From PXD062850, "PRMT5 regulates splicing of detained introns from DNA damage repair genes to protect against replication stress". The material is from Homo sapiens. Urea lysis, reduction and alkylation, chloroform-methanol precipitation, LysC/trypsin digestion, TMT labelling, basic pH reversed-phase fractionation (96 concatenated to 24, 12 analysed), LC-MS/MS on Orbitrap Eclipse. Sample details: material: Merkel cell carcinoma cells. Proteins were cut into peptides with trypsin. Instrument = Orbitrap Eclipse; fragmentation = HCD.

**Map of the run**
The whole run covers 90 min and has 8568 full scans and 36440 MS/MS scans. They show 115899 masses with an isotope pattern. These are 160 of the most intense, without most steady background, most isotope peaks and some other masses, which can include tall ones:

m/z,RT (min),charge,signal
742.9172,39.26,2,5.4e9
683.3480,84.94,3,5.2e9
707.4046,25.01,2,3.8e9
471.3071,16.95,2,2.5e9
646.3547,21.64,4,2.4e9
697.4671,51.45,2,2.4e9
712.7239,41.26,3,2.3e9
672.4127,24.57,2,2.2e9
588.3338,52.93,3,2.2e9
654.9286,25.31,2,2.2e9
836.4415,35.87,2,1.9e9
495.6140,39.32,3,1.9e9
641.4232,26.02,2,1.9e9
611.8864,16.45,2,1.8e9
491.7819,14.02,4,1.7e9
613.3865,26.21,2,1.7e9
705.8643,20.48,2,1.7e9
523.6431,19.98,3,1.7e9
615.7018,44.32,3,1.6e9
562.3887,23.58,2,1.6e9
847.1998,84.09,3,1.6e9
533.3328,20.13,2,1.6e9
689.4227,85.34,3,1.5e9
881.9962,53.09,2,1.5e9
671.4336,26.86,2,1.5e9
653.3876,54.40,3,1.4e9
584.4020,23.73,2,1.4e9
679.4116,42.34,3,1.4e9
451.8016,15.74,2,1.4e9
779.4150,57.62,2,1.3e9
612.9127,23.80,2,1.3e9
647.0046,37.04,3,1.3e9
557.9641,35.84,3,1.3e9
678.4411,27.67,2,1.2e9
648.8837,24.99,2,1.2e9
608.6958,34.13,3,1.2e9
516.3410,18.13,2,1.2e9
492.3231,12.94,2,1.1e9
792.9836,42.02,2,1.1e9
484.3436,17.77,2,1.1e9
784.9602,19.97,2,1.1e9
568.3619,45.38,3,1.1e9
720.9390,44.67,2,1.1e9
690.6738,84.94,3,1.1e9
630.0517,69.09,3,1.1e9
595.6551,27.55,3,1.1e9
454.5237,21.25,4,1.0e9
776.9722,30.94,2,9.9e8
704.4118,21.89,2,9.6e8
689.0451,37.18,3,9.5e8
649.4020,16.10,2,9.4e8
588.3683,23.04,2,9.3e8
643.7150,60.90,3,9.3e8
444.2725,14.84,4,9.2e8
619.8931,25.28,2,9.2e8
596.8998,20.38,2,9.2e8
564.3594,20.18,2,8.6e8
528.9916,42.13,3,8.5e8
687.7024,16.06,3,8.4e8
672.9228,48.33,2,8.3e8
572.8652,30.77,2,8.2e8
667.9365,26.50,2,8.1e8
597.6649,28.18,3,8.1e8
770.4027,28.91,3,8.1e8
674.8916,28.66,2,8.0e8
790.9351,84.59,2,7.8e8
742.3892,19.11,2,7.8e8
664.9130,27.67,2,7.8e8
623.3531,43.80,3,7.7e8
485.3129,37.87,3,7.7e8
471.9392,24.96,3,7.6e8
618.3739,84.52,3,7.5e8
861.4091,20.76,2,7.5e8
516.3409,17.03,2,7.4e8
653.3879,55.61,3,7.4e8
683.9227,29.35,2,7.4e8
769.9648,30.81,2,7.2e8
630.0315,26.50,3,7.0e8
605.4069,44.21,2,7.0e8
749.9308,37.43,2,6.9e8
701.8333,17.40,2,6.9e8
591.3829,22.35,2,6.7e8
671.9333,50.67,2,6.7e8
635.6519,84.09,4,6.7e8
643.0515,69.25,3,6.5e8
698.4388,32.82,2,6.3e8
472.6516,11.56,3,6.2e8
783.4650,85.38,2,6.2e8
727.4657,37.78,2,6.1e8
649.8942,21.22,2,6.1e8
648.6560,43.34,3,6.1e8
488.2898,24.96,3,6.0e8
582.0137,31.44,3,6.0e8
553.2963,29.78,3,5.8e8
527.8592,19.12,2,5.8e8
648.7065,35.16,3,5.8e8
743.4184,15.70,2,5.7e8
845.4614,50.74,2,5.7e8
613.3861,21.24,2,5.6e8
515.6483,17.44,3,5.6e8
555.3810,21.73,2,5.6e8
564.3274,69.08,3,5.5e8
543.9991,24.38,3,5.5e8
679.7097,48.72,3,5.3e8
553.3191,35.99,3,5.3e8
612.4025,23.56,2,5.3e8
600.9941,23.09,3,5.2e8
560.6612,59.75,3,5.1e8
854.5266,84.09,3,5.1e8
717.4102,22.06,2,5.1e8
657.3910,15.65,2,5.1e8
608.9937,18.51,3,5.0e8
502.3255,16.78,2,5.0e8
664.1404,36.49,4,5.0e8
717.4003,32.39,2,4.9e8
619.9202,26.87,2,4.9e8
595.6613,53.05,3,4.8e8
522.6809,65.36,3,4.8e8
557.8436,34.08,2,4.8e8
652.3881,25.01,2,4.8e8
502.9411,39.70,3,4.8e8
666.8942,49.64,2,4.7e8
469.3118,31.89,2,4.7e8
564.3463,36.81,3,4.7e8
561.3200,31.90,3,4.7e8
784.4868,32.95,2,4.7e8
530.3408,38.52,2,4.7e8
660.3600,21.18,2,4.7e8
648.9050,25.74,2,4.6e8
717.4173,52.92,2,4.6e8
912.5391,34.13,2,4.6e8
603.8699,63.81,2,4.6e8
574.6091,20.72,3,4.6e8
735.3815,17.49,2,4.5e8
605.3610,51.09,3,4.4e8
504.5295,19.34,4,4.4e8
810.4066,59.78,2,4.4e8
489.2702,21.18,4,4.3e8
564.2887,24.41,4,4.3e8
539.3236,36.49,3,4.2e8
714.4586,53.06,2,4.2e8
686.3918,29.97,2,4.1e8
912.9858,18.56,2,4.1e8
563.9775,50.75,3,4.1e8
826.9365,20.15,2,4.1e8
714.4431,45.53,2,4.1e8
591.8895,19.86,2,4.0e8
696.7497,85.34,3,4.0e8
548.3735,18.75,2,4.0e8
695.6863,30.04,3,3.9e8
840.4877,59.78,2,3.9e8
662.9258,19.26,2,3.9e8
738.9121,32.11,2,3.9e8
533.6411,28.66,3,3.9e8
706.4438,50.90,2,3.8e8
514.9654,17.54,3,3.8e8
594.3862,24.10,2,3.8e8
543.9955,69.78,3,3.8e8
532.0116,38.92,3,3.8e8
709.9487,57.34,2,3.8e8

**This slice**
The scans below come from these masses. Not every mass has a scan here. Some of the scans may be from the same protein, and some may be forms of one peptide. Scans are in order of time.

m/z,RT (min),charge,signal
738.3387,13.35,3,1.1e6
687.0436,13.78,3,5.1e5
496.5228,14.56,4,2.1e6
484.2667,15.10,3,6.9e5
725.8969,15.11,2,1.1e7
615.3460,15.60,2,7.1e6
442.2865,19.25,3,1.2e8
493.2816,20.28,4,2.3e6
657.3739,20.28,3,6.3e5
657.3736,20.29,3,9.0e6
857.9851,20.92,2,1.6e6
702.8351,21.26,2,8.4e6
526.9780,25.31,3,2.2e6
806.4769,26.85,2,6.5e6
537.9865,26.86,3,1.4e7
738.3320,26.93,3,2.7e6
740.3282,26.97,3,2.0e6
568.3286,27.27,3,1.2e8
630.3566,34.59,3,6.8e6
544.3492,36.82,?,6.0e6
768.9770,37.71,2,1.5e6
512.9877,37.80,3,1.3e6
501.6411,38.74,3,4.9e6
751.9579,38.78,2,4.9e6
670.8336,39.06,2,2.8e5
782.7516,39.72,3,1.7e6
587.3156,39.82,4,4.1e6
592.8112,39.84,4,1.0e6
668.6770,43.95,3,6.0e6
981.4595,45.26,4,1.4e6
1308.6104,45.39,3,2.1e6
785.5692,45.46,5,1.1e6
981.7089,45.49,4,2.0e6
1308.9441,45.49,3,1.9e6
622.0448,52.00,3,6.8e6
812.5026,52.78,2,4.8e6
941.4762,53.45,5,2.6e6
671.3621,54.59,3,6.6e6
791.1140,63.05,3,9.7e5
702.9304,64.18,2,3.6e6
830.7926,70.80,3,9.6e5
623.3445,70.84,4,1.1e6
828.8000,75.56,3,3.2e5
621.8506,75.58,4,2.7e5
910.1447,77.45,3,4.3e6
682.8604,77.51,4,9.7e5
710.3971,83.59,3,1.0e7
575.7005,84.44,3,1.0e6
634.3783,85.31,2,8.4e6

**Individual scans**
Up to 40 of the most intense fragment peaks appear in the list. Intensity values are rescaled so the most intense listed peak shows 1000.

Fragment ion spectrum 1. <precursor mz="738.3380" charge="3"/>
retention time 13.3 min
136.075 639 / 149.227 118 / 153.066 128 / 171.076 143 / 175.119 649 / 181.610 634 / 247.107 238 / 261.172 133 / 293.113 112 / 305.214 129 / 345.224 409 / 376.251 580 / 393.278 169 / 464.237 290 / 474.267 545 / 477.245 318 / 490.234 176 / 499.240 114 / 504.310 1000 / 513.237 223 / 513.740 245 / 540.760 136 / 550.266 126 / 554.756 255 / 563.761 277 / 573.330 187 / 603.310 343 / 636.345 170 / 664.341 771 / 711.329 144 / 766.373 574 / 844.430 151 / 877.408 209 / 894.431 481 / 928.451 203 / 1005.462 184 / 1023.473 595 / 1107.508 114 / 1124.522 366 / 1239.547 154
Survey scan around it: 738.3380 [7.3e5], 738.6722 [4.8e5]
Possible peptides:
1) (tmtpro)-AQC(cam)YM(ox)DTEQYEEAVR (prob. 0.90)
Source protein: DnaJ homolog subfamily C member 7 (DNAJC7, Q99615)
Identified fragments:
175.12,y1+
345.22,y3+
474.27,y4+
603.31,y5+
766.37,y6+
894.43,y7+
1023.47,y8+
1124.52,y9+
1239.55,y10+
376.25,b1+
504.31,b2+
664.34,b3+
877.41,y7-NH3+
1005.46,y8-H2O+
636.35,a3+
293.11,int YE
136.08,immonium Y
305.21,whole tag

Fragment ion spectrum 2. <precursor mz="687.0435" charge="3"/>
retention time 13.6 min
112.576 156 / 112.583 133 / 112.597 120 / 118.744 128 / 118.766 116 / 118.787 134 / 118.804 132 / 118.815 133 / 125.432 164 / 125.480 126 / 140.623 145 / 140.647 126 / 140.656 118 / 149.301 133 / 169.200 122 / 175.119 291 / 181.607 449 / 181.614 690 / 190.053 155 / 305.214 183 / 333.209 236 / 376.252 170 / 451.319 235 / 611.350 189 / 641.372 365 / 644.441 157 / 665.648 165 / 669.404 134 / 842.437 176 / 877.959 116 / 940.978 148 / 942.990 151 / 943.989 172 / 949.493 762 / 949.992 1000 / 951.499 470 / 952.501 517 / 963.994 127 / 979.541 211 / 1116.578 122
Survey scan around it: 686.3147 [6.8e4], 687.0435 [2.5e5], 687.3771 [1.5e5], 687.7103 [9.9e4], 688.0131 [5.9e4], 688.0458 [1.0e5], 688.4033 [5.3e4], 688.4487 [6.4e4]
Possible peptides:
1) (tmtpro)-ALSC(cam)AQQAQRPQLQR (prob. 0.60)
2) something else (prob. 0.40)
Source protein: Tonsoku-like protein (TONSL, Q96HA7), if the peptide is right
Identified fragments:
175.12,y1+
641.37,y5+
842.44,y14++
376.25,b1+
979.54,y8-NH3+
1116.58,b8-H2O+
305.21,whole tag

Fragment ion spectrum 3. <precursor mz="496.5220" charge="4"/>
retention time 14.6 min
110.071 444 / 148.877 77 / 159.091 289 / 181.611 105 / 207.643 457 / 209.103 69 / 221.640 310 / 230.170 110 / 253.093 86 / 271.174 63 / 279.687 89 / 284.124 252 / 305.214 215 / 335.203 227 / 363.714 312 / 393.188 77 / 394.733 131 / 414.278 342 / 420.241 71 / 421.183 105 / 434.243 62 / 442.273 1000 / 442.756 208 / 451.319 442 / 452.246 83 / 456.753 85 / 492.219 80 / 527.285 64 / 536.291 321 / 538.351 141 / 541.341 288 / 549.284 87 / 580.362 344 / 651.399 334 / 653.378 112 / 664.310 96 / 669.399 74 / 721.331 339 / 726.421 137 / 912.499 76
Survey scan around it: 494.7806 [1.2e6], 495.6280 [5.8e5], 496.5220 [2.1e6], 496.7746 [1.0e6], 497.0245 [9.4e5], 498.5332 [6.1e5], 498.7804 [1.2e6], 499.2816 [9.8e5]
Possible peptides:
1) (tmtpro)-HVQGWPADHAEK(tmtpro) (prob. 0.99)
Source protein: WW domain-containing adapter protein with coiled-coil (WAC, Q9BTA9)
Identified fragments:
451.32,y1+
580.36,y2+
651.40,y3+
394.73,y4++
452.25,y5++
536.29,y7++
442.27,b1+
221.64,b1++
541.34,b2+
271.17,b2++
669.40,b3+
335.20,b3++
726.42,b4+
363.71,b4++
912.50,b5+
456.75,b5++
527.29,y7-H2O++
414.28,a1+
209.10,int HA
253.09,int DH
284.12,int PAD
421.18,int PADH
492.22,int PADHA
110.07,immonium H
159.09,immonium W
305.21,whole tag

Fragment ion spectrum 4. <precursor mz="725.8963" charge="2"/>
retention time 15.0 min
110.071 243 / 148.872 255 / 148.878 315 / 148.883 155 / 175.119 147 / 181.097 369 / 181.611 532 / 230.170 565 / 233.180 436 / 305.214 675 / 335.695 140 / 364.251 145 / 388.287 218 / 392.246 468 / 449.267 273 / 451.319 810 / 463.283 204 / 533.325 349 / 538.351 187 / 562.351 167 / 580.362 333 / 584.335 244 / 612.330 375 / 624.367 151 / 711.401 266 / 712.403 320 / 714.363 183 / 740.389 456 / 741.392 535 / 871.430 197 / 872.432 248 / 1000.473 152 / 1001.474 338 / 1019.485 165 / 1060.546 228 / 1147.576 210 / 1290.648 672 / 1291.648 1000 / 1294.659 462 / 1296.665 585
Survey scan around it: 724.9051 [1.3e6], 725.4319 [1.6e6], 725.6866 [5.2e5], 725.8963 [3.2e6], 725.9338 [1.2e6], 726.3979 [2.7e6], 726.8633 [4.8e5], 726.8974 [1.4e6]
Possible peptides:
1) (tmtpro)-SGYQMEK(tmtpro) (prob. 0.99)
Source protein: CCA tRNA nucleotidyltransferase 1, mitochondrial (TRNT1, Q96Q11)
Identified fragments:
451.32,y1+
580.36,y2+
711.40,y3+
392.25,b1+
449.27,b2+
612.33,b3+
740.39,b4+
871.43,b5+
1000.47,b6+
562.35,y2-H2O+
364.25,a1+
584.34,a3+
305.21,whole tag

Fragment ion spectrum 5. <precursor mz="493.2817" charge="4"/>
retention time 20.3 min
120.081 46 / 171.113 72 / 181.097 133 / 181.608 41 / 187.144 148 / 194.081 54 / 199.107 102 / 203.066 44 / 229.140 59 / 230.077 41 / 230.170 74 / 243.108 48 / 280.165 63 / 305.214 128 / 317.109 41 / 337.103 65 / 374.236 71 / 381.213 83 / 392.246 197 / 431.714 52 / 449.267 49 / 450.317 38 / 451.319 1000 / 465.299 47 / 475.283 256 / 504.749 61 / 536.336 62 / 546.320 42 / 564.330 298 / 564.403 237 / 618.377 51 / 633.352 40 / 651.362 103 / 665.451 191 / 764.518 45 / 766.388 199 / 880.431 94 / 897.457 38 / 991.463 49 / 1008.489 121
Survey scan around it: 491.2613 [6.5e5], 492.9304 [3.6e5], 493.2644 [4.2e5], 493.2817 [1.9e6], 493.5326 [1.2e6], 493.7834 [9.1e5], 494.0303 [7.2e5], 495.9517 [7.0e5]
Possible peptides:
1) (tmtpro)-STASDNQPTVTIK(tmtpro) (prob. 0.99)
Source protein: Endoplasmic reticulum chaperone BiP (HSPA5, P11021)
Identified fragments:
451.32,y1+
564.40,y2+
665.45,y3+
764.52,y4+
392.25,b1+
564.33,b3+
651.36,b4+
766.39,b5+
880.43,b6+
1008.49,b7+
475.28,b2-H2O+
546.32,b3-H2O+
633.35,b4-H2O+
991.46,b7-NH3+
465.30,a2+
536.34,a3+
171.11,int PT-CO
181.10,int PT-H2O
199.11,int PT
203.07,int SD
230.08,int DN
243.11,int NQ
317.11,int SDN
305.21,whole tag

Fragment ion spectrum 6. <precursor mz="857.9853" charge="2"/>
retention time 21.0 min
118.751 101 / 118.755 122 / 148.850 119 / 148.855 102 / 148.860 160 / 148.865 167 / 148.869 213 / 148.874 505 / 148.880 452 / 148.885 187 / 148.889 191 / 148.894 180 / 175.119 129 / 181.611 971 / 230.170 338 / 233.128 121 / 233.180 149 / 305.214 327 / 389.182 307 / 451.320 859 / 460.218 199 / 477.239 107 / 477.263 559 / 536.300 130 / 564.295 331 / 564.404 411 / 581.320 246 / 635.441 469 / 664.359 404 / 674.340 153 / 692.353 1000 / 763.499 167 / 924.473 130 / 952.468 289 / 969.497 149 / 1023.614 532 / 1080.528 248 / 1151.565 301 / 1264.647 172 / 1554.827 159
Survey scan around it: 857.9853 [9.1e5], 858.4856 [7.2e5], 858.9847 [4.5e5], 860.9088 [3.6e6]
Possible peptides:
1) (tmtpro)-GDSQPYQALK(tmtpro) (prob. 0.99)
Source protein: WW domain-containing adapter protein with coiled-coil (WAC, Q9BTA9)
Identified fragments:
451.32,y1+
564.40,y2+
635.44,y3+
763.50,y4+
1023.61,y6+
477.26,b2+
564.30,b3+
692.35,b4+
952.47,b6+
1080.53,b7+
1151.57,b8+
1264.65,b9+
674.34,b4-H2O+
536.30,a3+
664.36,a4+
924.47,a6+
389.18,int QPY
460.22,int PYQA
305.21,whole tag

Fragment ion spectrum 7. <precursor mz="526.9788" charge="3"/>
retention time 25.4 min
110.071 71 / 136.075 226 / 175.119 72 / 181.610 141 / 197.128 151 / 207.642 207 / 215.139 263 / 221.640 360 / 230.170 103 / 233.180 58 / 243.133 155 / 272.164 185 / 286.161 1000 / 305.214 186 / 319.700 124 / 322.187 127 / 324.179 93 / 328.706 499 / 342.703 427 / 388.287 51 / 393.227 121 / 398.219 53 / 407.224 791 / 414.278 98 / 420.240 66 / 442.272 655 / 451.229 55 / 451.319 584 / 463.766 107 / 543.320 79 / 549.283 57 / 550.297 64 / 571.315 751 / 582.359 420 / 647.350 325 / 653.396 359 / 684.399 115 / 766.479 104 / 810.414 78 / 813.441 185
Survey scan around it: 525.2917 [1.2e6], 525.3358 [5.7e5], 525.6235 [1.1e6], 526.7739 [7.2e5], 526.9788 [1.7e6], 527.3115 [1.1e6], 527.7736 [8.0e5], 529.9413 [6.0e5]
Possible peptides:
1) (tmtpro)-HEIELAMK(tmtpro) (prob. 0.99)
Source protein: RUN and FYVE domain-containing protein 2 (RUFY2, Q8WXA3)
Identified fragments:
451.32,y1+
582.36,y2+
653.40,y3+
766.48,y4+
442.27,b1+
221.64,b1++
571.32,b2+
286.16,b2++
684.40,b3+
342.70,b3++
813.44,b4+
407.22,b4++
463.77,b5++
398.22,b4-H2O++
414.28,a1+
543.32,a2+
215.14,int EI-CO
243.13,int EI
110.07,immonium H
305.21,whole tag

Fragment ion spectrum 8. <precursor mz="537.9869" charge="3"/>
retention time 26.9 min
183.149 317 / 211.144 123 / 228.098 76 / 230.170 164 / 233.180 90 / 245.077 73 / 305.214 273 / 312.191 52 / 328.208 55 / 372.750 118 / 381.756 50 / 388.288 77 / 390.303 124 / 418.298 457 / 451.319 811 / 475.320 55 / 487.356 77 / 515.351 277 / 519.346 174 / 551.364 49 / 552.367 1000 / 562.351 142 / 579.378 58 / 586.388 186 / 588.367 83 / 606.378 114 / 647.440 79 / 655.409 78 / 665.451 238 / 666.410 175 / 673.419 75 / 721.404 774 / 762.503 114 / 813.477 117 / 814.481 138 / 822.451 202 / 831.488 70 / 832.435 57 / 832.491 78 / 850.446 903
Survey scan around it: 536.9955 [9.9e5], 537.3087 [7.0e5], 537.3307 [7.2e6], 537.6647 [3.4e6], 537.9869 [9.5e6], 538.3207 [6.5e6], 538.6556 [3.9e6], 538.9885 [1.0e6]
Possible peptides:
1) (tmtpro)-ITSDEPLTK(tmtpro) (prob. 0.99)
Source protein: Ataxin-10 (ATXN10, Q9UBB4)
Identified fragments:
451.32,y1+
552.37,y2+
665.45,y3+
762.50,y4+
381.76,y4++
418.30,b1+
519.35,b2+
606.38,b3+
721.40,b4+
850.45,b5+
647.44,y3-H2O+
372.75,y4-H2O++
588.37,b3-H2O+
832.44,b5-H2O+
390.30,a1+
822.45,a5+
183.15,int PL-CO
211.14,int PL
245.08,int DE
312.19,int PLT
305.21,whole tag

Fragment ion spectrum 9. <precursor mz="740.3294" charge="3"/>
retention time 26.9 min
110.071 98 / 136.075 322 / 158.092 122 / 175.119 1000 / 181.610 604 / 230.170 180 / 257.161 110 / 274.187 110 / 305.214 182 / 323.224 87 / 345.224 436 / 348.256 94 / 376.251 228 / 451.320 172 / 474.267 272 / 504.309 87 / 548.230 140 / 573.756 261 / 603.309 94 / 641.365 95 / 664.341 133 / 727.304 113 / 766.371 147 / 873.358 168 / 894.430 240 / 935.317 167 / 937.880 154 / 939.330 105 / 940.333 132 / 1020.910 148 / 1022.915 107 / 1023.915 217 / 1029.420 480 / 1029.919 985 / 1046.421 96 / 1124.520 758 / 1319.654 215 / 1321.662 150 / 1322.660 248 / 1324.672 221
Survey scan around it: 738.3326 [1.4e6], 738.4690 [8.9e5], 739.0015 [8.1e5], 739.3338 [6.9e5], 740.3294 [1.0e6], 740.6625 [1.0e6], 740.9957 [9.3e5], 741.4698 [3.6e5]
Against scan 1, this peptide measures about 5.97 Da heavier. Recurring here: scan 1's b3+, y1+, y3+, y4+, y5+, y6+, y7+ and y9+.
Possible peptides:
1) (tmtpro)-AQC(cam)YMDTEQYEEAVR with a sodium ion in place of a proton (+21.982 Da); the site is not settled (prob. 0.90)
Source protein: DnaJ homolog subfamily C member 7 (DNAJC7, Q99615)
Identified fragments:
175.12,y1+
274.19,y2+
345.22,y3+
474.27,y4+
603.31,y5+
766.37,y6+
894.43,y7+
1124.52,y9+
376.25,b1+
504.31,b2+
664.34,b3+
158.09,y1-NH3+
257.16,y2-NH3+
348.26,a1+
136.08,immonium Y
305.21,whole tag

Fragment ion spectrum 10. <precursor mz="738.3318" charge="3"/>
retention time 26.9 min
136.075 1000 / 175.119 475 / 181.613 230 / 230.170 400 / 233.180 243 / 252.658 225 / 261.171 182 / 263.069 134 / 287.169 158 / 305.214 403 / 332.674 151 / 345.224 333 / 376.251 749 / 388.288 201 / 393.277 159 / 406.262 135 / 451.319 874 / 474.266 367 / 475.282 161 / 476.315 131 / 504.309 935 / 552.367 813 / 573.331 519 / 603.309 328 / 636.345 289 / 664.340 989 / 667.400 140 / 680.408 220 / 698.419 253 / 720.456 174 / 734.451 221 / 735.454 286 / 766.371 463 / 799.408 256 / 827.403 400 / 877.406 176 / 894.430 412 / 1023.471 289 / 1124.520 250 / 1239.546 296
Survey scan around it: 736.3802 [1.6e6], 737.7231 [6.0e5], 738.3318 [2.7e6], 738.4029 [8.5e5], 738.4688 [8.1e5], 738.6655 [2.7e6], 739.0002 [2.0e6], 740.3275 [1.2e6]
The same precursor as scan 1, but 14 min later. The peaks in common include scan 1's y3+, y4+, y5+, y6+, y7+, y8+, y9+ and y10+.
Possible peptides:
1) (tmtpro)-AQC(cam)YM(ox)DTEQYEEAVR (prob. 0.99)
Source protein: DnaJ homolog subfamily C member 7 (DNAJC7, Q99615)
Identified fragments:
175.12,y1+
345.22,y3+
474.27,y4+
603.31,y5+
766.37,y6+
894.43,y7+
1023.47,y8+
1124.52,y9+
1239.55,y10+
376.25,b1+
504.31,b2+
664.34,b3+
827.40,b4+
877.41,y7-NH3+
476.32,a2+
636.35,a3+
799.41,a4+
263.07,int M(ox)D
136.08,immonium Y
305.21,whole tag

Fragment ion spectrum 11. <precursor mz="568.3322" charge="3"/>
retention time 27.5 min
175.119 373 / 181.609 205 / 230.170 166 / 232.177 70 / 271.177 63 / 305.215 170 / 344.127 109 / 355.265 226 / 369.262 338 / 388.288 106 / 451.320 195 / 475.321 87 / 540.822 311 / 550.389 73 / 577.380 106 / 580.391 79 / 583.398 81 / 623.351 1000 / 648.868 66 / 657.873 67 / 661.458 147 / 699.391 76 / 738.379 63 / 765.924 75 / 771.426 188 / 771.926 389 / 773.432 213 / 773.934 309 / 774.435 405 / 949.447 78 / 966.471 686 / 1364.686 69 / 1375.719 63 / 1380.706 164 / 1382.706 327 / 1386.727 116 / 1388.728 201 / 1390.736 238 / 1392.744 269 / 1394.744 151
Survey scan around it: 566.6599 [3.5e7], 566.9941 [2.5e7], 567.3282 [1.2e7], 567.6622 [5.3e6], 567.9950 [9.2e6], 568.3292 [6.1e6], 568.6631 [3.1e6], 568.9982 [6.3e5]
Possible peptides:
1) (tmtpro)-K(tmtpro)PMDFSTIR (prob. 0.99)
Source protein: Bromodomain adjacent to zinc finger domain protein 2B (BAZ2B, Q9UIF8)
Identified fragments:
175.12,y1+
623.35,y5+
738.38,y6+
966.47,y8+
369.26,b1++
540.82,b4++
657.87,b6++
271.18,y2-NH3+
949.45,y8-NH3+
648.87,b6-H2O++
699.39,b7-H2O++
344.13,int PMD
305.22,whole tag

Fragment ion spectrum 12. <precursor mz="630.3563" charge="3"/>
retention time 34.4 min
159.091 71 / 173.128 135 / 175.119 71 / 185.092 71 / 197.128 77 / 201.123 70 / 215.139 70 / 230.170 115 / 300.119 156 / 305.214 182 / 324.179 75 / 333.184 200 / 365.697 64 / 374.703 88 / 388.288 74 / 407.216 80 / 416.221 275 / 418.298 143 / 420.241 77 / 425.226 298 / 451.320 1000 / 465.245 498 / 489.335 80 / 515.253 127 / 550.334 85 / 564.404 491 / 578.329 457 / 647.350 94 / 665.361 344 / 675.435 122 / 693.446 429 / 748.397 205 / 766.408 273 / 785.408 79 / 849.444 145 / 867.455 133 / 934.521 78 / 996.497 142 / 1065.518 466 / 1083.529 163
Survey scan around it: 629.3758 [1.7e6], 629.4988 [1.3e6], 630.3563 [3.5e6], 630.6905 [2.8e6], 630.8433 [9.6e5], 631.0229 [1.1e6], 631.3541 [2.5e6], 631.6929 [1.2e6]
Possible peptides:
1) (tmtpro)-C(cam)ISTTESIEIK(tmtpro) (prob. 0.99)
Source protein: Cleavage and polyadenylation specificity factor subunit 2 (CPSF2, Q9P2I0)
Identified fragments:
451.32,y1+
564.40,y2+
693.45,y3+
465.25,b1+
578.33,b2+
665.36,b3+
766.41,b4+
867.46,b5+
996.50,b6+
1083.53,b7+
675.44,y3-H2O+
647.35,b3-H2O+
748.40,b4-H2O+
849.44,b5-H2O+
1065.52,b7-H2O+
550.33,a2+
173.13,int IS-CO
201.12,int IS
305.21,whole tag

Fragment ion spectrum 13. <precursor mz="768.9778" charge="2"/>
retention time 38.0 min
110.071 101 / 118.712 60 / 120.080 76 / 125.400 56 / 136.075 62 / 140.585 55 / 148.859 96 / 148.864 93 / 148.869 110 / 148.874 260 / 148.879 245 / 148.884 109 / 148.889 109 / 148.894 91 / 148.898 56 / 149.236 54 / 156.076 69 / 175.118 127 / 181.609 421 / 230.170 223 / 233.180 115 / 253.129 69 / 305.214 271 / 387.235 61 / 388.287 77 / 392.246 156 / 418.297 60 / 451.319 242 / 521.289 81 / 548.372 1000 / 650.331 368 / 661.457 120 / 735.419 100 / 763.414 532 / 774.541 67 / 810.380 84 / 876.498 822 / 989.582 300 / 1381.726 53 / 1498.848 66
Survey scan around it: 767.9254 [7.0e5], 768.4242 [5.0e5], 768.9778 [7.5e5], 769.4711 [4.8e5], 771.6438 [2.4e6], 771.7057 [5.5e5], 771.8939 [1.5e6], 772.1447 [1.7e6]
Possible peptides:
1) (tmtpro)-SEEILIPK(tmtpro) (prob. 0.99)
Source protein: Zinc finger CCCH domain-containing protein 7A (ZC3H7A, Q8IWR0)
Identified fragments:
451.32,y1+
548.37,y2+
661.46,y3+
774.54,y4+
392.25,b1+
521.29,b2+
650.33,b3+
763.41,b4+
876.50,b5+
989.58,b6+
735.42,a4+
305.21,whole tag

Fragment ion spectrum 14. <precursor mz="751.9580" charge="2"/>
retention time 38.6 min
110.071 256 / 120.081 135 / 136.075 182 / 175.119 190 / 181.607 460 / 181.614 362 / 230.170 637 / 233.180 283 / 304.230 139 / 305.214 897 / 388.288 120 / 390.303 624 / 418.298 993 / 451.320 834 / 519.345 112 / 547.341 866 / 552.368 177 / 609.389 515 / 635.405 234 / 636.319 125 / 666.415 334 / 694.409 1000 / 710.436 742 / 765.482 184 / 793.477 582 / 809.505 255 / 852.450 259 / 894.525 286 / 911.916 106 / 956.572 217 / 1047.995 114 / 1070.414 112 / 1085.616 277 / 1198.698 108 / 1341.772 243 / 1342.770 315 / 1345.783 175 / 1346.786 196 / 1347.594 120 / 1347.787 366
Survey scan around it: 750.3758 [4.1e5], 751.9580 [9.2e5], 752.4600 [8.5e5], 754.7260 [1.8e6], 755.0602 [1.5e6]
Possible peptides:
1) (tmtpro)-IEFVTGTK(tmtpro) (prob. 0.99)
Source protein: SAP30-binding protein (SAP30BP, Q9UHR5)
Identified fragments:
451.32,y1+
552.37,y2+
609.39,y3+
710.44,y4+
809.51,y5+
956.57,y6+
1085.62,y7+
418.30,b1+
547.34,b2+
694.41,b3+
793.48,b4+
894.53,b5+
390.30,a1+
519.35,a2+
666.42,a3+
765.48,a4+
120.08,immonium F
305.21,whole tag

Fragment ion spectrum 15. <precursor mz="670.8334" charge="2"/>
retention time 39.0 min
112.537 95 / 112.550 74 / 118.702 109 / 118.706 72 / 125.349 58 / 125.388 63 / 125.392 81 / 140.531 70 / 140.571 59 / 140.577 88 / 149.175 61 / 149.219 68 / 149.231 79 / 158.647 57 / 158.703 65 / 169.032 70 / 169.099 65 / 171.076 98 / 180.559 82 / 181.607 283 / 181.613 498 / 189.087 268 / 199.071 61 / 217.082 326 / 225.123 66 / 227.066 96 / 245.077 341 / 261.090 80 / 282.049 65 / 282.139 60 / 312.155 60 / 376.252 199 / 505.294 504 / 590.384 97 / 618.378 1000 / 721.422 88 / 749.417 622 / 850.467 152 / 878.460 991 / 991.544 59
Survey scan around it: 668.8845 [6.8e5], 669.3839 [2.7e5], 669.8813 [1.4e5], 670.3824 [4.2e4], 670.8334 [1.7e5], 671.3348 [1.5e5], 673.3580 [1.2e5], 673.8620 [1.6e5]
Possible peptides:
1) (tmtpro)-AELMEISED (prob. 0.99)
Source protein: Lupus La protein (SSB, P05455)
Identified fragments:
376.25,b1+
505.29,b2+
618.38,b3+
749.42,b4+
878.46,b5+
991.54,b6+
245.08,y2-H2O+
590.38,a3+
721.42,a4+
850.47,a5+
189.09,int SE-CO
199.07,int SE-H2O
217.08,int SE
261.09,int ME

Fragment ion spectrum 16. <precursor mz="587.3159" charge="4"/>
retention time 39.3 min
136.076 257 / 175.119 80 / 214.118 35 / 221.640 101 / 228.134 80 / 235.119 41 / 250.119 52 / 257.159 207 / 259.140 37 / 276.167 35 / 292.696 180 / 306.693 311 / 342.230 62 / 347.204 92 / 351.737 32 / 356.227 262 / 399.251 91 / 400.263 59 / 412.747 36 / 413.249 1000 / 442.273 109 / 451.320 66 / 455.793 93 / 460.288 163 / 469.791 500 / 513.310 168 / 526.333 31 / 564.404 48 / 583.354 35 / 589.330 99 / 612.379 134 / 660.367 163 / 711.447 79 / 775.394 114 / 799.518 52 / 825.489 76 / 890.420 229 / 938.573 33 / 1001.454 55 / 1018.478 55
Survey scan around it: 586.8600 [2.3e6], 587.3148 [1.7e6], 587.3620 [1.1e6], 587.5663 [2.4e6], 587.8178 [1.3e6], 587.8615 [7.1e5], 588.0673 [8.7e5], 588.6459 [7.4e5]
Possible peptides:
1) (tmtpro)-HAVVNLINYQDDAELATR (prob. 0.99)
Source protein: Catenin beta-1 (CTNNB1, P35222)
Identified fragments:
175.12,y1+
276.17,y2+
347.20,y3+
460.29,y4+
589.33,y5+
660.37,y6+
775.39,y7+
890.42,y8+
1018.48,y9+
442.27,b1+
221.64,b1++
513.31,b2+
257.16,b2++
612.38,b3+
306.69,b3++
711.45,b4+
356.23,b4++
825.49,b5+
413.25,b5++
938.57,b6+
469.79,b6++
526.33,b7++
583.35,b8++
259.14,y2-NH3+
1001.45,y9-NH3+
214.12,int VN
228.13,int NL
136.08,immonium Y

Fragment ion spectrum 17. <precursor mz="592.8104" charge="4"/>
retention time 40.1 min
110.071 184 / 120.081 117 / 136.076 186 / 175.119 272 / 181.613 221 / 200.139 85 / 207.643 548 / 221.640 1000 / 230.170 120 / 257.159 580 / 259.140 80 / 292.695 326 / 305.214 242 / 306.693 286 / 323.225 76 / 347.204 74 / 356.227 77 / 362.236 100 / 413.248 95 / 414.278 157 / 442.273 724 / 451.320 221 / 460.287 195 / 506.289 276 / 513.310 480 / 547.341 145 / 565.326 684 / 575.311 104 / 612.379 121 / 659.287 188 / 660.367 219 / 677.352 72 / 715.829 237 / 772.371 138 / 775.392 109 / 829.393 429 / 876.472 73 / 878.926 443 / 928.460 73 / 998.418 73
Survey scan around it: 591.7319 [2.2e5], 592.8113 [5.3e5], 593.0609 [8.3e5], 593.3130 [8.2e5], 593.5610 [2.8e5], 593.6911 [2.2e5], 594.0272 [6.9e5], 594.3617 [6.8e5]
Compared with scan 16, this peptide measures about 21.98 Da heavier. Recurring here: that scan's b3++, b4++, b5++, y1+, y3+, y4+, y6+ and y7+.
Possible peptides:
1) (tmtpro)-HAVVNLINYQDDAELATR, carrying a sodium ion in place of a proton (+21.982 Da) at an undetermined site (prob. 0.90)
Source protein: Catenin beta-1 (CTNNB1, P35222)
Identified fragments:
175.12,y1+
347.20,y3+
460.29,y4+
660.37,y6+
775.39,y7+
659.29,y11++
715.83,y12++
772.37,y13++
829.39,y14++
878.93,y15++
928.46,y16++
442.27,b1+
221.64,b1++
513.31,b2+
257.16,b2++
612.38,b3+
306.69,b3++
356.23,b4++
413.25,b5++
259.14,y2-NH3+
414.28,a1+
110.07,immonium H
136.08,immonium Y
305.21,whole tag

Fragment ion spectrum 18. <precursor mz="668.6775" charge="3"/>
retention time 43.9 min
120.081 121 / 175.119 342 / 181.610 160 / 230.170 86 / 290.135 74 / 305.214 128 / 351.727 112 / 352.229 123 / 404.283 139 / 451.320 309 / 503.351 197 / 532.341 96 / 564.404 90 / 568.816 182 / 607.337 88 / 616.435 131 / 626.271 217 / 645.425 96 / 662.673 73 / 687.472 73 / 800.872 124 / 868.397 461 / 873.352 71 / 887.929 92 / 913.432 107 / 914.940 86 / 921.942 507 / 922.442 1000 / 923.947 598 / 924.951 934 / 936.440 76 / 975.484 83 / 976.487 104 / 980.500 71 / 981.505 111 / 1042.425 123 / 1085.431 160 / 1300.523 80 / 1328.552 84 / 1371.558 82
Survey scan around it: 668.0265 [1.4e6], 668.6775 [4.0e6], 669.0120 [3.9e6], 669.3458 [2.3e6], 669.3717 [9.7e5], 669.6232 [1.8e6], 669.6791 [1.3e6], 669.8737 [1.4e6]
Possible peptides:
1) (tmtpro)-VVLASQPDLEC(cam)GFSR and a sodium ion in place of a proton (+21.982 Da), position not fixed by the fragments (prob. 0.90)
Source protein: Cleavage and polyadenylation specificity factor subunit 2 (CPSF2, Q9P2I0)
Identified fragments:
175.12,y1+
626.27,y5+
868.40,y7+
800.87,y14++
404.28,b1+
503.35,b2+
616.44,b3+
687.47,b4+
1085.43,y9-NH3+
1300.52,y11-NH3+
1371.56,y12-NH3+
662.67,prec-H2O+++
120.08,immonium F
305.21,whole tag

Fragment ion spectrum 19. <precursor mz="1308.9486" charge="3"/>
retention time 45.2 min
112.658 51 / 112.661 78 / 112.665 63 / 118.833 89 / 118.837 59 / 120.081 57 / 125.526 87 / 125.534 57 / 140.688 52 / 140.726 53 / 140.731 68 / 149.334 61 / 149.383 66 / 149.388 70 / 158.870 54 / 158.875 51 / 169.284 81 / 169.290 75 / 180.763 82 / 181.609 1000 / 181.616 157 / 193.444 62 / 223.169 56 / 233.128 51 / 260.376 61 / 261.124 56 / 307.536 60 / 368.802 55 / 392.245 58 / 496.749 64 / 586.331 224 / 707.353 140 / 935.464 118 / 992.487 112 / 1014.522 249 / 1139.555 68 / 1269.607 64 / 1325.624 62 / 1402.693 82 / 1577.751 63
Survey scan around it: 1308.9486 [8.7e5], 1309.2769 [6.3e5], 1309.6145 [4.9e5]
Possible peptides:
1) (tmtpro)-SGEELDGFEGEASSTSMISGASSPYQPTTEPVSQR via the M+2 peak (prob. 0.90)
Source protein: CKLF-like MARVEL transmembrane domain-containing protein 4 (CMTM4, Q8IZR5)
Identified fragments:
586.33,y5+
1014.52,y9+
1402.69,y12+
392.25,b1+
707.35,b4+
935.46,b6+
992.49,b7+
1139.56,b8+
1325.62,b10+
120.08,immonium F

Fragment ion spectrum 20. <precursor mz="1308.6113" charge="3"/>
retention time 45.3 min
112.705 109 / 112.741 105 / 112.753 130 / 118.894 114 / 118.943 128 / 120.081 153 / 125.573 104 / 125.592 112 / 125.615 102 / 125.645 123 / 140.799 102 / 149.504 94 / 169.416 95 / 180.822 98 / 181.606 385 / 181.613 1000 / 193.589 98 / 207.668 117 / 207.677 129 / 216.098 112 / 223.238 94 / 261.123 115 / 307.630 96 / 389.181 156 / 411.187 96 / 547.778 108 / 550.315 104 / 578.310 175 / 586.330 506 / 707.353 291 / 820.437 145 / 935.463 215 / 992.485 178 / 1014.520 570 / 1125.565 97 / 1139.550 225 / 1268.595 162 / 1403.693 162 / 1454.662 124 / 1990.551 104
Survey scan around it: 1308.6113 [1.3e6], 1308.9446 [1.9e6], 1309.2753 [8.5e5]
Possible peptides:
1) (tmtpro)-SGEELDGFEGEASSTSMISGASSPYQPTTEPVSQR via the M+1 peak (prob. 0.90)
Source protein: CKLF-like MARVEL transmembrane domain-containing protein 4 (CMTM4, Q8IZR5)
Identified fragments:
586.33,y5+
1014.52,y9+
578.31,b3+
707.35,b4+
820.44,b5+
935.46,b6+
992.49,b7+
1139.55,b8+
1268.60,b9+
1454.66,b11+
550.32,a3+
216.10,int SQ
261.12,int PY
389.18,int PYQ
120.08,immonium F

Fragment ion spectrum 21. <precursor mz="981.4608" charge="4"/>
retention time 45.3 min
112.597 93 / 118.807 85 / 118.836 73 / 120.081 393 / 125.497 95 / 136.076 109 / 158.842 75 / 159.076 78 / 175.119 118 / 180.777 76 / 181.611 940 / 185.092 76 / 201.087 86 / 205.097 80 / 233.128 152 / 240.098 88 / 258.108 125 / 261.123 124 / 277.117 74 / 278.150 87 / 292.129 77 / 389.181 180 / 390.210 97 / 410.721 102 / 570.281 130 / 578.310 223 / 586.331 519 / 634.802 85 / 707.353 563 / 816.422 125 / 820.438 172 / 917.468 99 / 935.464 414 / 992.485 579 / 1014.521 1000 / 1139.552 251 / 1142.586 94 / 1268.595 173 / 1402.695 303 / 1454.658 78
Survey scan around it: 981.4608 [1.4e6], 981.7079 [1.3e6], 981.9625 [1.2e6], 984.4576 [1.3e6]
Possible peptides:
1) (tmtpro)-SGEELDGFEGEASSTSMISGASSPYQPTTEPVSQR (prob. 0.90)
Source protein: CKLF-like MARVEL transmembrane domain-containing protein 4 (CMTM4, Q8IZR5)
Identified fragments:
175.12,y1+
390.21,y3+
586.33,y5+
816.42,y7+
917.47,y8+
1014.52,y9+
1142.59,y10+
1402.70,y12+
578.31,b3+
707.35,b4+
820.44,b5+
935.46,b6+
992.49,b7+
1139.55,b8+
1268.60,b9+
1454.66,b11+
159.08,int AS
185.09,int SP
201.09,int EA
205.10,int GF
233.13,int PY-CO
240.10,int GEA-H2O
258.11,int GEA
261.12,int PY
277.12,int FE
292.13,int YQ
389.18,int PYQ
120.08,immonium F
136.08,immonium Y

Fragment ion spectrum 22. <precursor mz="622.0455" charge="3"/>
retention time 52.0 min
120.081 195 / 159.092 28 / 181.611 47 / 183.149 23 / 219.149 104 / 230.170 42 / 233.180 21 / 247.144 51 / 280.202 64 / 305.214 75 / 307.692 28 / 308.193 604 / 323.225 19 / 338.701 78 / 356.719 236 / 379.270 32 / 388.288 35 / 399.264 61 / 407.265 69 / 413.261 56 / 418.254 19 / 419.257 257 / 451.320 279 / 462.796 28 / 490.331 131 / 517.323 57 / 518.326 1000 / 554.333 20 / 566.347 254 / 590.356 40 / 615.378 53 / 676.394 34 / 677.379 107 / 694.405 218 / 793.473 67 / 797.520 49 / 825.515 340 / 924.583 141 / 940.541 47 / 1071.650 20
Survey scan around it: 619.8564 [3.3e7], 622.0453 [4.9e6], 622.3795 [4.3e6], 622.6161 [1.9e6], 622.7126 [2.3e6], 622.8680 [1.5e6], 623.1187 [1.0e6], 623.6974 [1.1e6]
Possible peptides:
1) (tmtpro)-NVPPIVFVQDK(tmtpro) (prob. 0.99)
Source protein: Putative ribosome-binding factor A, mitochondrial (RBFA, Q8N0V3)
Identified fragments:
451.32,y1+
566.35,y2+
694.41,y3+
793.47,y4+
940.54,y5+
419.26,b1+
518.33,b2+
615.38,b3+
825.52,b5+
924.58,b6+
1071.65,b7+
676.39,y3-H2O+
677.38,y3-NH3+
338.70,y3-H2O++
490.33,a2+
797.52,a5+
219.15,int VF-CO
247.14,int VF
407.27,int VPPI
554.33,int PPIVF
120.08,immonium F
305.21,whole tag

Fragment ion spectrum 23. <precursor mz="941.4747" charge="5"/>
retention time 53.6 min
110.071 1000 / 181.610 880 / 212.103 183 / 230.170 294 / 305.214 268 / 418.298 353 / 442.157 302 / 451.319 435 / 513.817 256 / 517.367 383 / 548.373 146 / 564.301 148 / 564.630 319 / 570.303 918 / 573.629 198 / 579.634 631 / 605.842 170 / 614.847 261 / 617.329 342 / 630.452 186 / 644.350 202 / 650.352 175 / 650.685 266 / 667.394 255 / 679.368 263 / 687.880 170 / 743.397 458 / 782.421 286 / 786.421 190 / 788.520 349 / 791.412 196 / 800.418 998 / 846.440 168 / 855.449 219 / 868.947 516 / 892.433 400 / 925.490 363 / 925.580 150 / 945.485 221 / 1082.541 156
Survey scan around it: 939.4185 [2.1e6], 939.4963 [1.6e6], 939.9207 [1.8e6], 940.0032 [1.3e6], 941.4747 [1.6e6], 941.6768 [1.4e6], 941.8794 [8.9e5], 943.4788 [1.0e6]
Possible peptides:
1) (tmtpro)-LVLGTHTSDEQNHLVIASVQLPN(deam)DDAQFDASHYDSEK(tmtpro) (prob. 0.40)
2) (tmtpro)-LVLGTHTSDEQNHLVIASVQLPNDDAQFDASHYDSEK(tmtpro) via the M+1 peak (prob. 0.25)
3) (tmtpro)-LVLGTHTSDEQNHLVIASVQ(deam)LPNDDAQFDASHYDSEK(tmtpro) (prob. 0.10)
4) (tmtpro)-LVLGTHTSDEQNHLVIASVQLPNDDAQ(deam)FDASHYDSEK(tmtpro) (prob. 0.10)
Source protein: Histone-binding protein RBBP4 (RBBP4, Q09028)
Identified fragments for the leading candidate:
451.32,y1+
667.39,y3+
782.42,y4+
945.49,y5+
1082.54,y6+
418.30,b1+
517.37,b2+
630.45,b3+
788.52,b5+
925.58,b6+
513.82,b7++
614.85,b9++
679.37,b10++
743.40,b11++
800.42,b12++
868.95,b13++
579.63,b13+++
925.49,b14++
617.33,b14+++
650.35,b15+++
605.84,b9-H2O++
791.41,b12-H2O++
110.07,immonium H
305.21,whole tag
650.69,b15+++ isotope

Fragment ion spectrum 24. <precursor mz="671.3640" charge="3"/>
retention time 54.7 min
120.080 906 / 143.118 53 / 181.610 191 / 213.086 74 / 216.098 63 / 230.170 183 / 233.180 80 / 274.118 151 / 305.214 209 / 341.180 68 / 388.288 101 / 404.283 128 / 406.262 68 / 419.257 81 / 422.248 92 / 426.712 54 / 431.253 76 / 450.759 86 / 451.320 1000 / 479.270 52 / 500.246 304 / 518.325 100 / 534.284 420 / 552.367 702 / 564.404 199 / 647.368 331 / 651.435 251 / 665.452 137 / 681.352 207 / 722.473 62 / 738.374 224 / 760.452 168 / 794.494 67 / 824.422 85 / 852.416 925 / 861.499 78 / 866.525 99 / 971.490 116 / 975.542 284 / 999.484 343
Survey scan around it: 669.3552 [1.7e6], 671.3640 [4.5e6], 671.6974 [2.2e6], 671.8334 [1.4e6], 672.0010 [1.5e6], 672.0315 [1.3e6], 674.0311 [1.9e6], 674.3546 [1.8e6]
Possible peptides:
1) (tmtpro)-NDFGNFFGSAVTK(tmtpro) (prob. 0.99)
Source protein: Zinc finger CCCH domain-containing protein 7A (ZC3H7A, Q8IWR0)
Identified fragments:
451.32,y1+
552.37,y2+
651.44,y3+
722.47,y4+
866.53,y6+
419.26,b1+
534.28,b2+
681.35,b3+
738.37,b4+
852.42,b5+
999.48,b6+
824.42,a5+
971.49,a6+
216.10,int GSA
120.08,immonium F
305.21,whole tag

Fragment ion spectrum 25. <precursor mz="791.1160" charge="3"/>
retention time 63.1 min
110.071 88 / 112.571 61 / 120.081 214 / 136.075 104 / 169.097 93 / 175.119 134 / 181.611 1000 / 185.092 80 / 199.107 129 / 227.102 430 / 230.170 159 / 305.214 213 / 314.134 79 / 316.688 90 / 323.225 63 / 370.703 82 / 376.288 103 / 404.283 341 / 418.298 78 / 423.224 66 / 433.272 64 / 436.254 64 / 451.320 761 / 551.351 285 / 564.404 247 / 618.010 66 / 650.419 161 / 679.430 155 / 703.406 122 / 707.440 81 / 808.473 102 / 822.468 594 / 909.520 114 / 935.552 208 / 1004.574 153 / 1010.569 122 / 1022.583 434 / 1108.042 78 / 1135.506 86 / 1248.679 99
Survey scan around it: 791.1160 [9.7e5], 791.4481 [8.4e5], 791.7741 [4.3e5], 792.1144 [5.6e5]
Possible peptides:
1) (tmtpro)-VFVGDLSPEITTEDIK(tmtpro) (prob. 0.99)
Source protein: Nucleolysin TIAR (TIAL1, Q01085) (or a close relative)
Identified fragments:
451.32,y1+
564.40,y2+
679.43,y3+
808.47,y4+
909.52,y5+
1010.57,y6+
404.28,b1+
551.35,b2+
650.42,b3+
707.44,b4+
822.47,b5+
935.55,b6+
1022.58,b7+
1248.68,b9+
1004.57,b7-H2O+
376.29,a1+
185.09,int SP
199.11,int PE-CO
227.10,int PE
314.13,int SPE
120.08,immonium F
305.21,whole tag

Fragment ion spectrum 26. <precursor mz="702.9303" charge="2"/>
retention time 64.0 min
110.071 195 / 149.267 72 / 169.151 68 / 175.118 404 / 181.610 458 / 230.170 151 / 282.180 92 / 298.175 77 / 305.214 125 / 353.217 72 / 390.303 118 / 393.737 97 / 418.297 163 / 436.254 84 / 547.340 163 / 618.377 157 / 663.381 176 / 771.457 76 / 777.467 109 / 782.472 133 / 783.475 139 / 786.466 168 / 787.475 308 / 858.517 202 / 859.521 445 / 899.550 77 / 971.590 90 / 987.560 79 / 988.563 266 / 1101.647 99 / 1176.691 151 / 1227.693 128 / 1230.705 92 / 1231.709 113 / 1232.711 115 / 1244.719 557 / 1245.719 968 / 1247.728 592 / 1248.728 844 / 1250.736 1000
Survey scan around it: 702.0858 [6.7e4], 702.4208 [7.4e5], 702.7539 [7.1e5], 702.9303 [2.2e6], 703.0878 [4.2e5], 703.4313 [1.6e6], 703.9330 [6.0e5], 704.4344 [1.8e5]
Possible peptides:
1) (tmtpro)-IEAPALAFLR (prob. 0.99)
Source protein: Volume-regulated anion channel subunit LRRC8A (LRRC8A, Q8IWT6)
Identified fragments:
175.12,y1+
787.48,y7+
858.52,y8+
987.56,y9+
418.30,b1+
547.34,b2+
618.38,b3+
786.47,b5+
899.55,b6+
390.30,a1+
305.21,whole tag

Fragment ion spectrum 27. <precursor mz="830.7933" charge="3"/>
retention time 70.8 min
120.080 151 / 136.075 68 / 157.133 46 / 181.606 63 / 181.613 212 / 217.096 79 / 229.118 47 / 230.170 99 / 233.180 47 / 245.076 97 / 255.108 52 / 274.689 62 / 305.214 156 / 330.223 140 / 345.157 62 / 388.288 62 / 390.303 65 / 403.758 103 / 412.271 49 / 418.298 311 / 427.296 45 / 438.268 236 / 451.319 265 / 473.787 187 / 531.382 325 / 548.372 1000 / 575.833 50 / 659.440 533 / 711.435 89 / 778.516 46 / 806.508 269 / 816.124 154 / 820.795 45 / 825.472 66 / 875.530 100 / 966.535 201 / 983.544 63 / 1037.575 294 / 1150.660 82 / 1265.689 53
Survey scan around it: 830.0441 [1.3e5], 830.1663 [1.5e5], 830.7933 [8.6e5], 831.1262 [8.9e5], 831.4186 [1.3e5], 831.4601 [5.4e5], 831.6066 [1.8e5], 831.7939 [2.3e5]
Possible peptides:
1) (tmtpro)-LIQFC(cam)AIDELGTNYPK(tmtpro) (prob. 0.99)
Source protein: SAP30-binding protein (SAP30BP, Q9UHR5)
Identified fragments:
451.32,y1+
548.37,y2+
274.69,y2++
711.44,y3+
825.47,y4+
983.54,y6+
418.30,b1+
531.38,b2+
659.44,b3+
806.51,b4+
966.54,b5+
1037.58,b6+
1150.66,b7+
1265.69,b8+
390.30,a1+
778.52,a4+
229.12,int ID
245.08,int DE
345.16,int C(cam)AI
120.08,immonium F
136.08,immonium Y
305.21,whole tag

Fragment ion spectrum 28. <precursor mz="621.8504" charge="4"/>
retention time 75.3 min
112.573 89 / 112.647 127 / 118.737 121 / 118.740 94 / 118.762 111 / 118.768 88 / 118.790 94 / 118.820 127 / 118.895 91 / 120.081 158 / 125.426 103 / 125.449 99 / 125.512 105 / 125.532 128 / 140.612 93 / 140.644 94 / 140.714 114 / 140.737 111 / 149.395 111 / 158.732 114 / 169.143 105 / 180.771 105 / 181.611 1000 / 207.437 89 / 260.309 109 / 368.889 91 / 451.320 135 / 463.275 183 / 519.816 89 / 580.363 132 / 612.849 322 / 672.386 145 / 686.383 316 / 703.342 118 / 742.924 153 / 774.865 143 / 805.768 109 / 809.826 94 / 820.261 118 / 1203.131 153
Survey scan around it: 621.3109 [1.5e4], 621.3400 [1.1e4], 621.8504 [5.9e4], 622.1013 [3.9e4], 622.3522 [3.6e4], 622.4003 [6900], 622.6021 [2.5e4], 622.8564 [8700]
Possible peptides:
1) (tmtpro)-LLQEHLGEFIFLC(cam)EK(tmtpro) (prob. 0.99)
Source protein: Zinc finger CCCH domain-containing protein 7A (ZC3H7A, Q8IWR0)
Identified fragments:
451.32,y1+
580.36,y2+
463.28,b5++
519.82,b6++
612.85,b8++
686.38,b9++
742.92,b10++
120.08,immonium F

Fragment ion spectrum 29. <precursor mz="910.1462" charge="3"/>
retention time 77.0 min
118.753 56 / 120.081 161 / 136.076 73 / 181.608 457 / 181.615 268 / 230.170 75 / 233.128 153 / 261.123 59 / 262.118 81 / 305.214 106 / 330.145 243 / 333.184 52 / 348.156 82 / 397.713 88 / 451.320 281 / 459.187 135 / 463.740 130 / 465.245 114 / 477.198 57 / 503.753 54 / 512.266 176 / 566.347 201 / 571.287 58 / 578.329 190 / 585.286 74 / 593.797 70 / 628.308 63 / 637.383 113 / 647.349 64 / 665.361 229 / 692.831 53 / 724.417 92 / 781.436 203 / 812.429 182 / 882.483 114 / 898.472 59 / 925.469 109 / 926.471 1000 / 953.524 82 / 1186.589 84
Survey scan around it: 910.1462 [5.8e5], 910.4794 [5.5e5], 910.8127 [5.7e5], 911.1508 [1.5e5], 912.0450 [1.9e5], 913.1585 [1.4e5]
Possible peptides:
1) (tmtpro)-C(cam)LSFNPYSEFILATGSADK(tmtpro) (prob. 0.99)
Source protein: Histone-binding protein RBBP4 (RBBP4, Q09028) (or a close relative)
Identified fragments:
451.32,y1+
566.35,y2+
637.38,y3+
724.42,y4+
781.44,y5+
882.48,y6+
953.52,y7+
465.25,b1+
578.33,b2+
665.36,b3+
812.43,b4+
926.47,b5+
1186.59,b7+
647.35,b3-H2O+
898.47,a5+
233.13,int PY-CO
261.12,int PY
262.12,int FN
330.15,int PYS-H2O
348.16,int PYS
477.20,int PYSE
120.08,immonium F
136.08,immonium Y
305.21,whole tag

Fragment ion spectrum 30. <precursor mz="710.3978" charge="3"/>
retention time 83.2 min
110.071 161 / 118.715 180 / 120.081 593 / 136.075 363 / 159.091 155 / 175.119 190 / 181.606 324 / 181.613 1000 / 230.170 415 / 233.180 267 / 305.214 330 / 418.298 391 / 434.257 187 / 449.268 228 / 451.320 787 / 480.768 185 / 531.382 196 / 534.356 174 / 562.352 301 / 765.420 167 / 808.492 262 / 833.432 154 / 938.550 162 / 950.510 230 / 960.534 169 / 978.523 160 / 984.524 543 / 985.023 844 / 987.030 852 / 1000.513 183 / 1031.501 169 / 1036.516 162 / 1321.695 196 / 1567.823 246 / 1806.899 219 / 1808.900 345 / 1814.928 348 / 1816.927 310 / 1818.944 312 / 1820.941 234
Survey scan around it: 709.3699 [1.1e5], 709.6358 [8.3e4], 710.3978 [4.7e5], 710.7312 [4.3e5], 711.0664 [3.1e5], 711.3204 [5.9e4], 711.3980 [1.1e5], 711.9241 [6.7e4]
Possible peptides: unassigned

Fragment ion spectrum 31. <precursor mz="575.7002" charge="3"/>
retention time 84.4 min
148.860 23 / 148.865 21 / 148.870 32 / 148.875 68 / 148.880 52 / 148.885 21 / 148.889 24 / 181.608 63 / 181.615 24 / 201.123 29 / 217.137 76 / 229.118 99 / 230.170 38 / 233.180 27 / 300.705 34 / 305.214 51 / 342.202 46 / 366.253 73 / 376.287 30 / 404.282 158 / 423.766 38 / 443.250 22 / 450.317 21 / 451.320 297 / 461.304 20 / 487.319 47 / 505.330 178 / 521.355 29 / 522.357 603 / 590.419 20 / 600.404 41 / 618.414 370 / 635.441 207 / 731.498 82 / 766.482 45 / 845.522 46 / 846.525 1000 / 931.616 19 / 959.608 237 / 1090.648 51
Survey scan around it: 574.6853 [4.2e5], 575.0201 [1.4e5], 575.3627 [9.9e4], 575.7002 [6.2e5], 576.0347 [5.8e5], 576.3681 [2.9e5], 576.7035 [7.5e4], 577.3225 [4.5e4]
Possible peptides:
1) (tmtpro)-VTLLDLMIAK(tmtpro) (prob. 0.99)
Source protein: Ataxin-10 (ATXN10, Q9UBB4)
Identified fragments:
451.32,y1+
522.36,y2+
635.44,y3+
766.48,y4+
404.28,b1+
505.33,b2+
618.41,b3+
731.50,b4+
846.53,b5+
959.61,b6+
1090.65,b7+
487.32,b2-H2O+
600.40,b3-H2O+
376.29,a1+
590.42,a3+
931.62,a6+
201.12,int LD-CO
229.12,int LD
342.20,int LLD
443.25,int TLLD
305.21,whole tag

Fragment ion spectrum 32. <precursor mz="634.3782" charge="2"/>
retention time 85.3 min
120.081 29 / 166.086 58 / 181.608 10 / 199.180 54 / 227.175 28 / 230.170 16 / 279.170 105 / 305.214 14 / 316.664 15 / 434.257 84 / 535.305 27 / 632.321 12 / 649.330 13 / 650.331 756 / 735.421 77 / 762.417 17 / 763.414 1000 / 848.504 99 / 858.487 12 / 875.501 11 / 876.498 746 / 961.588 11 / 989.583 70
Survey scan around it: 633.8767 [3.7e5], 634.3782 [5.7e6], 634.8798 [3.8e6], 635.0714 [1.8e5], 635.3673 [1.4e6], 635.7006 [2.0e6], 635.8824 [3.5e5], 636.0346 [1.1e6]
Possible peptides:
1) (tmtpro)-ETDLLILF (prob. 0.99)
Source protein: Lupus La protein (SSB, P05455)
Identified fragments:
166.09,y1+
279.17,y2+
434.26,b1+
535.31,b2+
650.33,b3+
763.41,b4+
876.50,b5+
989.58,b6+
632.32,b3-H2O+
858.49,b5-H2O+
735.42,a4+
848.50,a5+
961.59,a6+
199.18,int LL-CO
227.18,int LL
120.08,immonium F
305.21,whole tag

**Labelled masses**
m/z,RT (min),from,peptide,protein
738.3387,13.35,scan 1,(tmtpro)-AQC(cam)YM(ox)DTEQYEEAVR,DNAJC7
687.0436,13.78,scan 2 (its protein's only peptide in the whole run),(tmtpro)-ALSC(cam)AQQAQRPQLQR (uncertain),"TONSL, if the peptide is right (rests on one peptide)"
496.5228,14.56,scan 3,(tmtpro)-HVQGWPADHAEK(tmtpro),WAC
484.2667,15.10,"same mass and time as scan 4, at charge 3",(tmtpro)-SGYQMEK(tmtpro),TRNT1
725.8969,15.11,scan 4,(tmtpro)-SGYQMEK(tmtpro),TRNT1
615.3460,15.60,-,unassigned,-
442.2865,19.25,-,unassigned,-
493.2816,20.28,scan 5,(tmtpro)-STASDNQPTVTIK(tmtpro),HSPA5
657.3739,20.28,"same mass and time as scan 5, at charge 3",(tmtpro)-STASDNQPTVTIK(tmtpro),HSPA5
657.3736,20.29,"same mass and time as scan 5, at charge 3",(tmtpro)-STASDNQPTVTIK(tmtpro),HSPA5
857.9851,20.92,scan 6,(tmtpro)-GDSQPYQALK(tmtpro),WAC
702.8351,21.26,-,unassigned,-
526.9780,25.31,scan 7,(tmtpro)-HEIELAMK(tmtpro),RUFY2
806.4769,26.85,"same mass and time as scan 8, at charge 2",(tmtpro)-ITSDEPLTK(tmtpro),ATXN10
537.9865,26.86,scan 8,(tmtpro)-ITSDEPLTK(tmtpro),ATXN10
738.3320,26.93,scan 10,(tmtpro)-AQC(cam)YM(ox)DTEQYEEAVR,DNAJC7
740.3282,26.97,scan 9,"(tmtpro)-AQC(cam)YMDTEQYEEAVR and a sodium ion in place of a proton (+21.982 Da), position not fixed by the fragments",DNAJC7
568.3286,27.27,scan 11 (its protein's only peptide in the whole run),(tmtpro)-K(tmtpro)PMDFSTIR,BAZ2B (rests on one peptide)
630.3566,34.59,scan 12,(tmtpro)-C(cam)ISTTESIEIK(tmtpro),CPSF2
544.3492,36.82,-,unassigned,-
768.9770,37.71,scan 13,(tmtpro)-SEEILIPK(tmtpro),ZC3H7A
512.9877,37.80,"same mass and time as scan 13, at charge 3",(tmtpro)-SEEILIPK(tmtpro),ZC3H7A
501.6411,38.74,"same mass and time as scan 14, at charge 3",(tmtpro)-IEFVTGTK(tmtpro),SAP30BP
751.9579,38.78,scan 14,(tmtpro)-IEFVTGTK(tmtpro),SAP30BP
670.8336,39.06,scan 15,(tmtpro)-AELMEISED,SSB
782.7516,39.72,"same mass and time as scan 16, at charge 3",(tmtpro)-HAVVNLINYQDDAELATR,CTNNB1
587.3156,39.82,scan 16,(tmtpro)-HAVVNLINYQDDAELATR,CTNNB1
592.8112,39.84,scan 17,(tmtpro)-HAVVNLINYQDDAELATR + a sodium ion in place of a proton (+21.982 Da) (site open),CTNNB1
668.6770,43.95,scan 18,"(tmtpro)-VVLASQPDLEC(cam)GFSR and a sodium ion in place of a proton (+21.982 Da), position not fixed by the fragments",CPSF2
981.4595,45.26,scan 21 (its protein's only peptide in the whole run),(tmtpro)-SGEELDGFEGEASSTSMISGASSPYQPTTEPVSQR,CMTM4 (rests on one peptide)
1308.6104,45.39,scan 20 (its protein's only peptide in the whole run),(tmtpro)-SGEELDGFEGEASSTSMISGASSPYQPTTEPVSQR via the M+1 peak,CMTM4 (rests on one peptide)
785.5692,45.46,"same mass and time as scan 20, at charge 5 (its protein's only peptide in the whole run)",(tmtpro)-SGEELDGFEGEASSTSMISGASSPYQPTTEPVSQR via the M+1 peak,CMTM4 (rests on one peptide)
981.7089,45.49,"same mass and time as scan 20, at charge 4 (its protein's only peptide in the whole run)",(tmtpro)-SGEELDGFEGEASSTSMISGASSPYQPTTEPVSQR via the M+1 peak,CMTM4 (rests on one peptide)
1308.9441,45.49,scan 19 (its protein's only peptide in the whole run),(tmtpro)-SGEELDGFEGEASSTSMISGASSPYQPTTEPVSQR via the M+2 peak,CMTM4 (rests on one peptide)
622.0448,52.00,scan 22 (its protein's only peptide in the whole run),(tmtpro)-NVPPIVFVQDK(tmtpro),RBFA (rests on one peptide)
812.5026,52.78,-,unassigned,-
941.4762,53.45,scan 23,(tmtpro)-LVLGTHTSDEQNHLVIASVQLPN(deam)DDAQFDASHYDSEK(tmtpro) (uncertain),RBBP4
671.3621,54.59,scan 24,(tmtpro)-NDFGNFFGSAVTK(tmtpro),ZC3H7A
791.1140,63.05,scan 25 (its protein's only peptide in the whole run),(tmtpro)-VFVGDLSPEITTEDIK(tmtpro),TIAL1 (or a close relative) (rests on one peptide)
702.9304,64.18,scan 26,(tmtpro)-IEAPALAFLR,LRRC8A
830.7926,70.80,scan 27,(tmtpro)-LIQFC(cam)AIDELGTNYPK(tmtpro),SAP30BP
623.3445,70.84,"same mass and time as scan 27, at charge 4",(tmtpro)-LIQFC(cam)AIDELGTNYPK(tmtpro),SAP30BP
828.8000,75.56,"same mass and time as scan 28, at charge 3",(tmtpro)-LLQEHLGEFIFLC(cam)EK(tmtpro),ZC3H7A
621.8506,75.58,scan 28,(tmtpro)-LLQEHLGEFIFLC(cam)EK(tmtpro),ZC3H7A
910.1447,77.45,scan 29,(tmtpro)-C(cam)LSFNPYSEFILATGSADK(tmtpro),RBBP4 (or a close relative)
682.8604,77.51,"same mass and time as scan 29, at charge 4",(tmtpro)-C(cam)LSFNPYSEFILATGSADK(tmtpro),RBBP4 (or a close relative)
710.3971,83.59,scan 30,unassigned,-
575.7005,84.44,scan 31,(tmtpro)-VTLLDLMIAK(tmtpro),ATXN10
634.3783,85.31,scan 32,(tmtpro)-ETDLLILF,SSB

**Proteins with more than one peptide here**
- Scans 3 and 6: 2 peptides of WW domain-containing adapter protein with coiled-coil (WAC, Q9BTA9). These scans cover residues 20-29 and 570-581 of its 647 residues.
- Scans 8 and 31: 2 peptides of Ataxin-10 (ATXN10, Q9UBB4). These scans cover residues 244-262 of its 475 residues.
- Scans 12 and 18: 2 peptides of Cleavage and polyadenylation specificity factor subunit 2 (CPSF2, Q9P2I0). These scans cover residues 325-339 and 522-532 of its 782 residues.
- Scans 13, 24 and 28: 3 peptides of Zinc finger CCCH domain-containing protein 7A (ZC3H7A, Q8IWR0). These scans cover residues 78-85, 413-425 and 560-574 of its 971 residues.
- Scans 14 and 27: 2 peptides of SAP30-binding protein (SAP30BP, Q9UHR5). These scans cover residues 168-183 and 221-228 of its 308 residues.
- Scans 15 and 32: 2 peptides of Lupus La protein (SSB, P05455). These scans cover residues 77-85 and 177-184 of its 408 residues.
- Scans 23 and 29: 2 peptides of Histone-binding protein RBBP4 (RBBP4, Q09028). These scans cover residues 66-102 and 278-296 of its 425 residues. 1 of the peptides could also come from a close relative.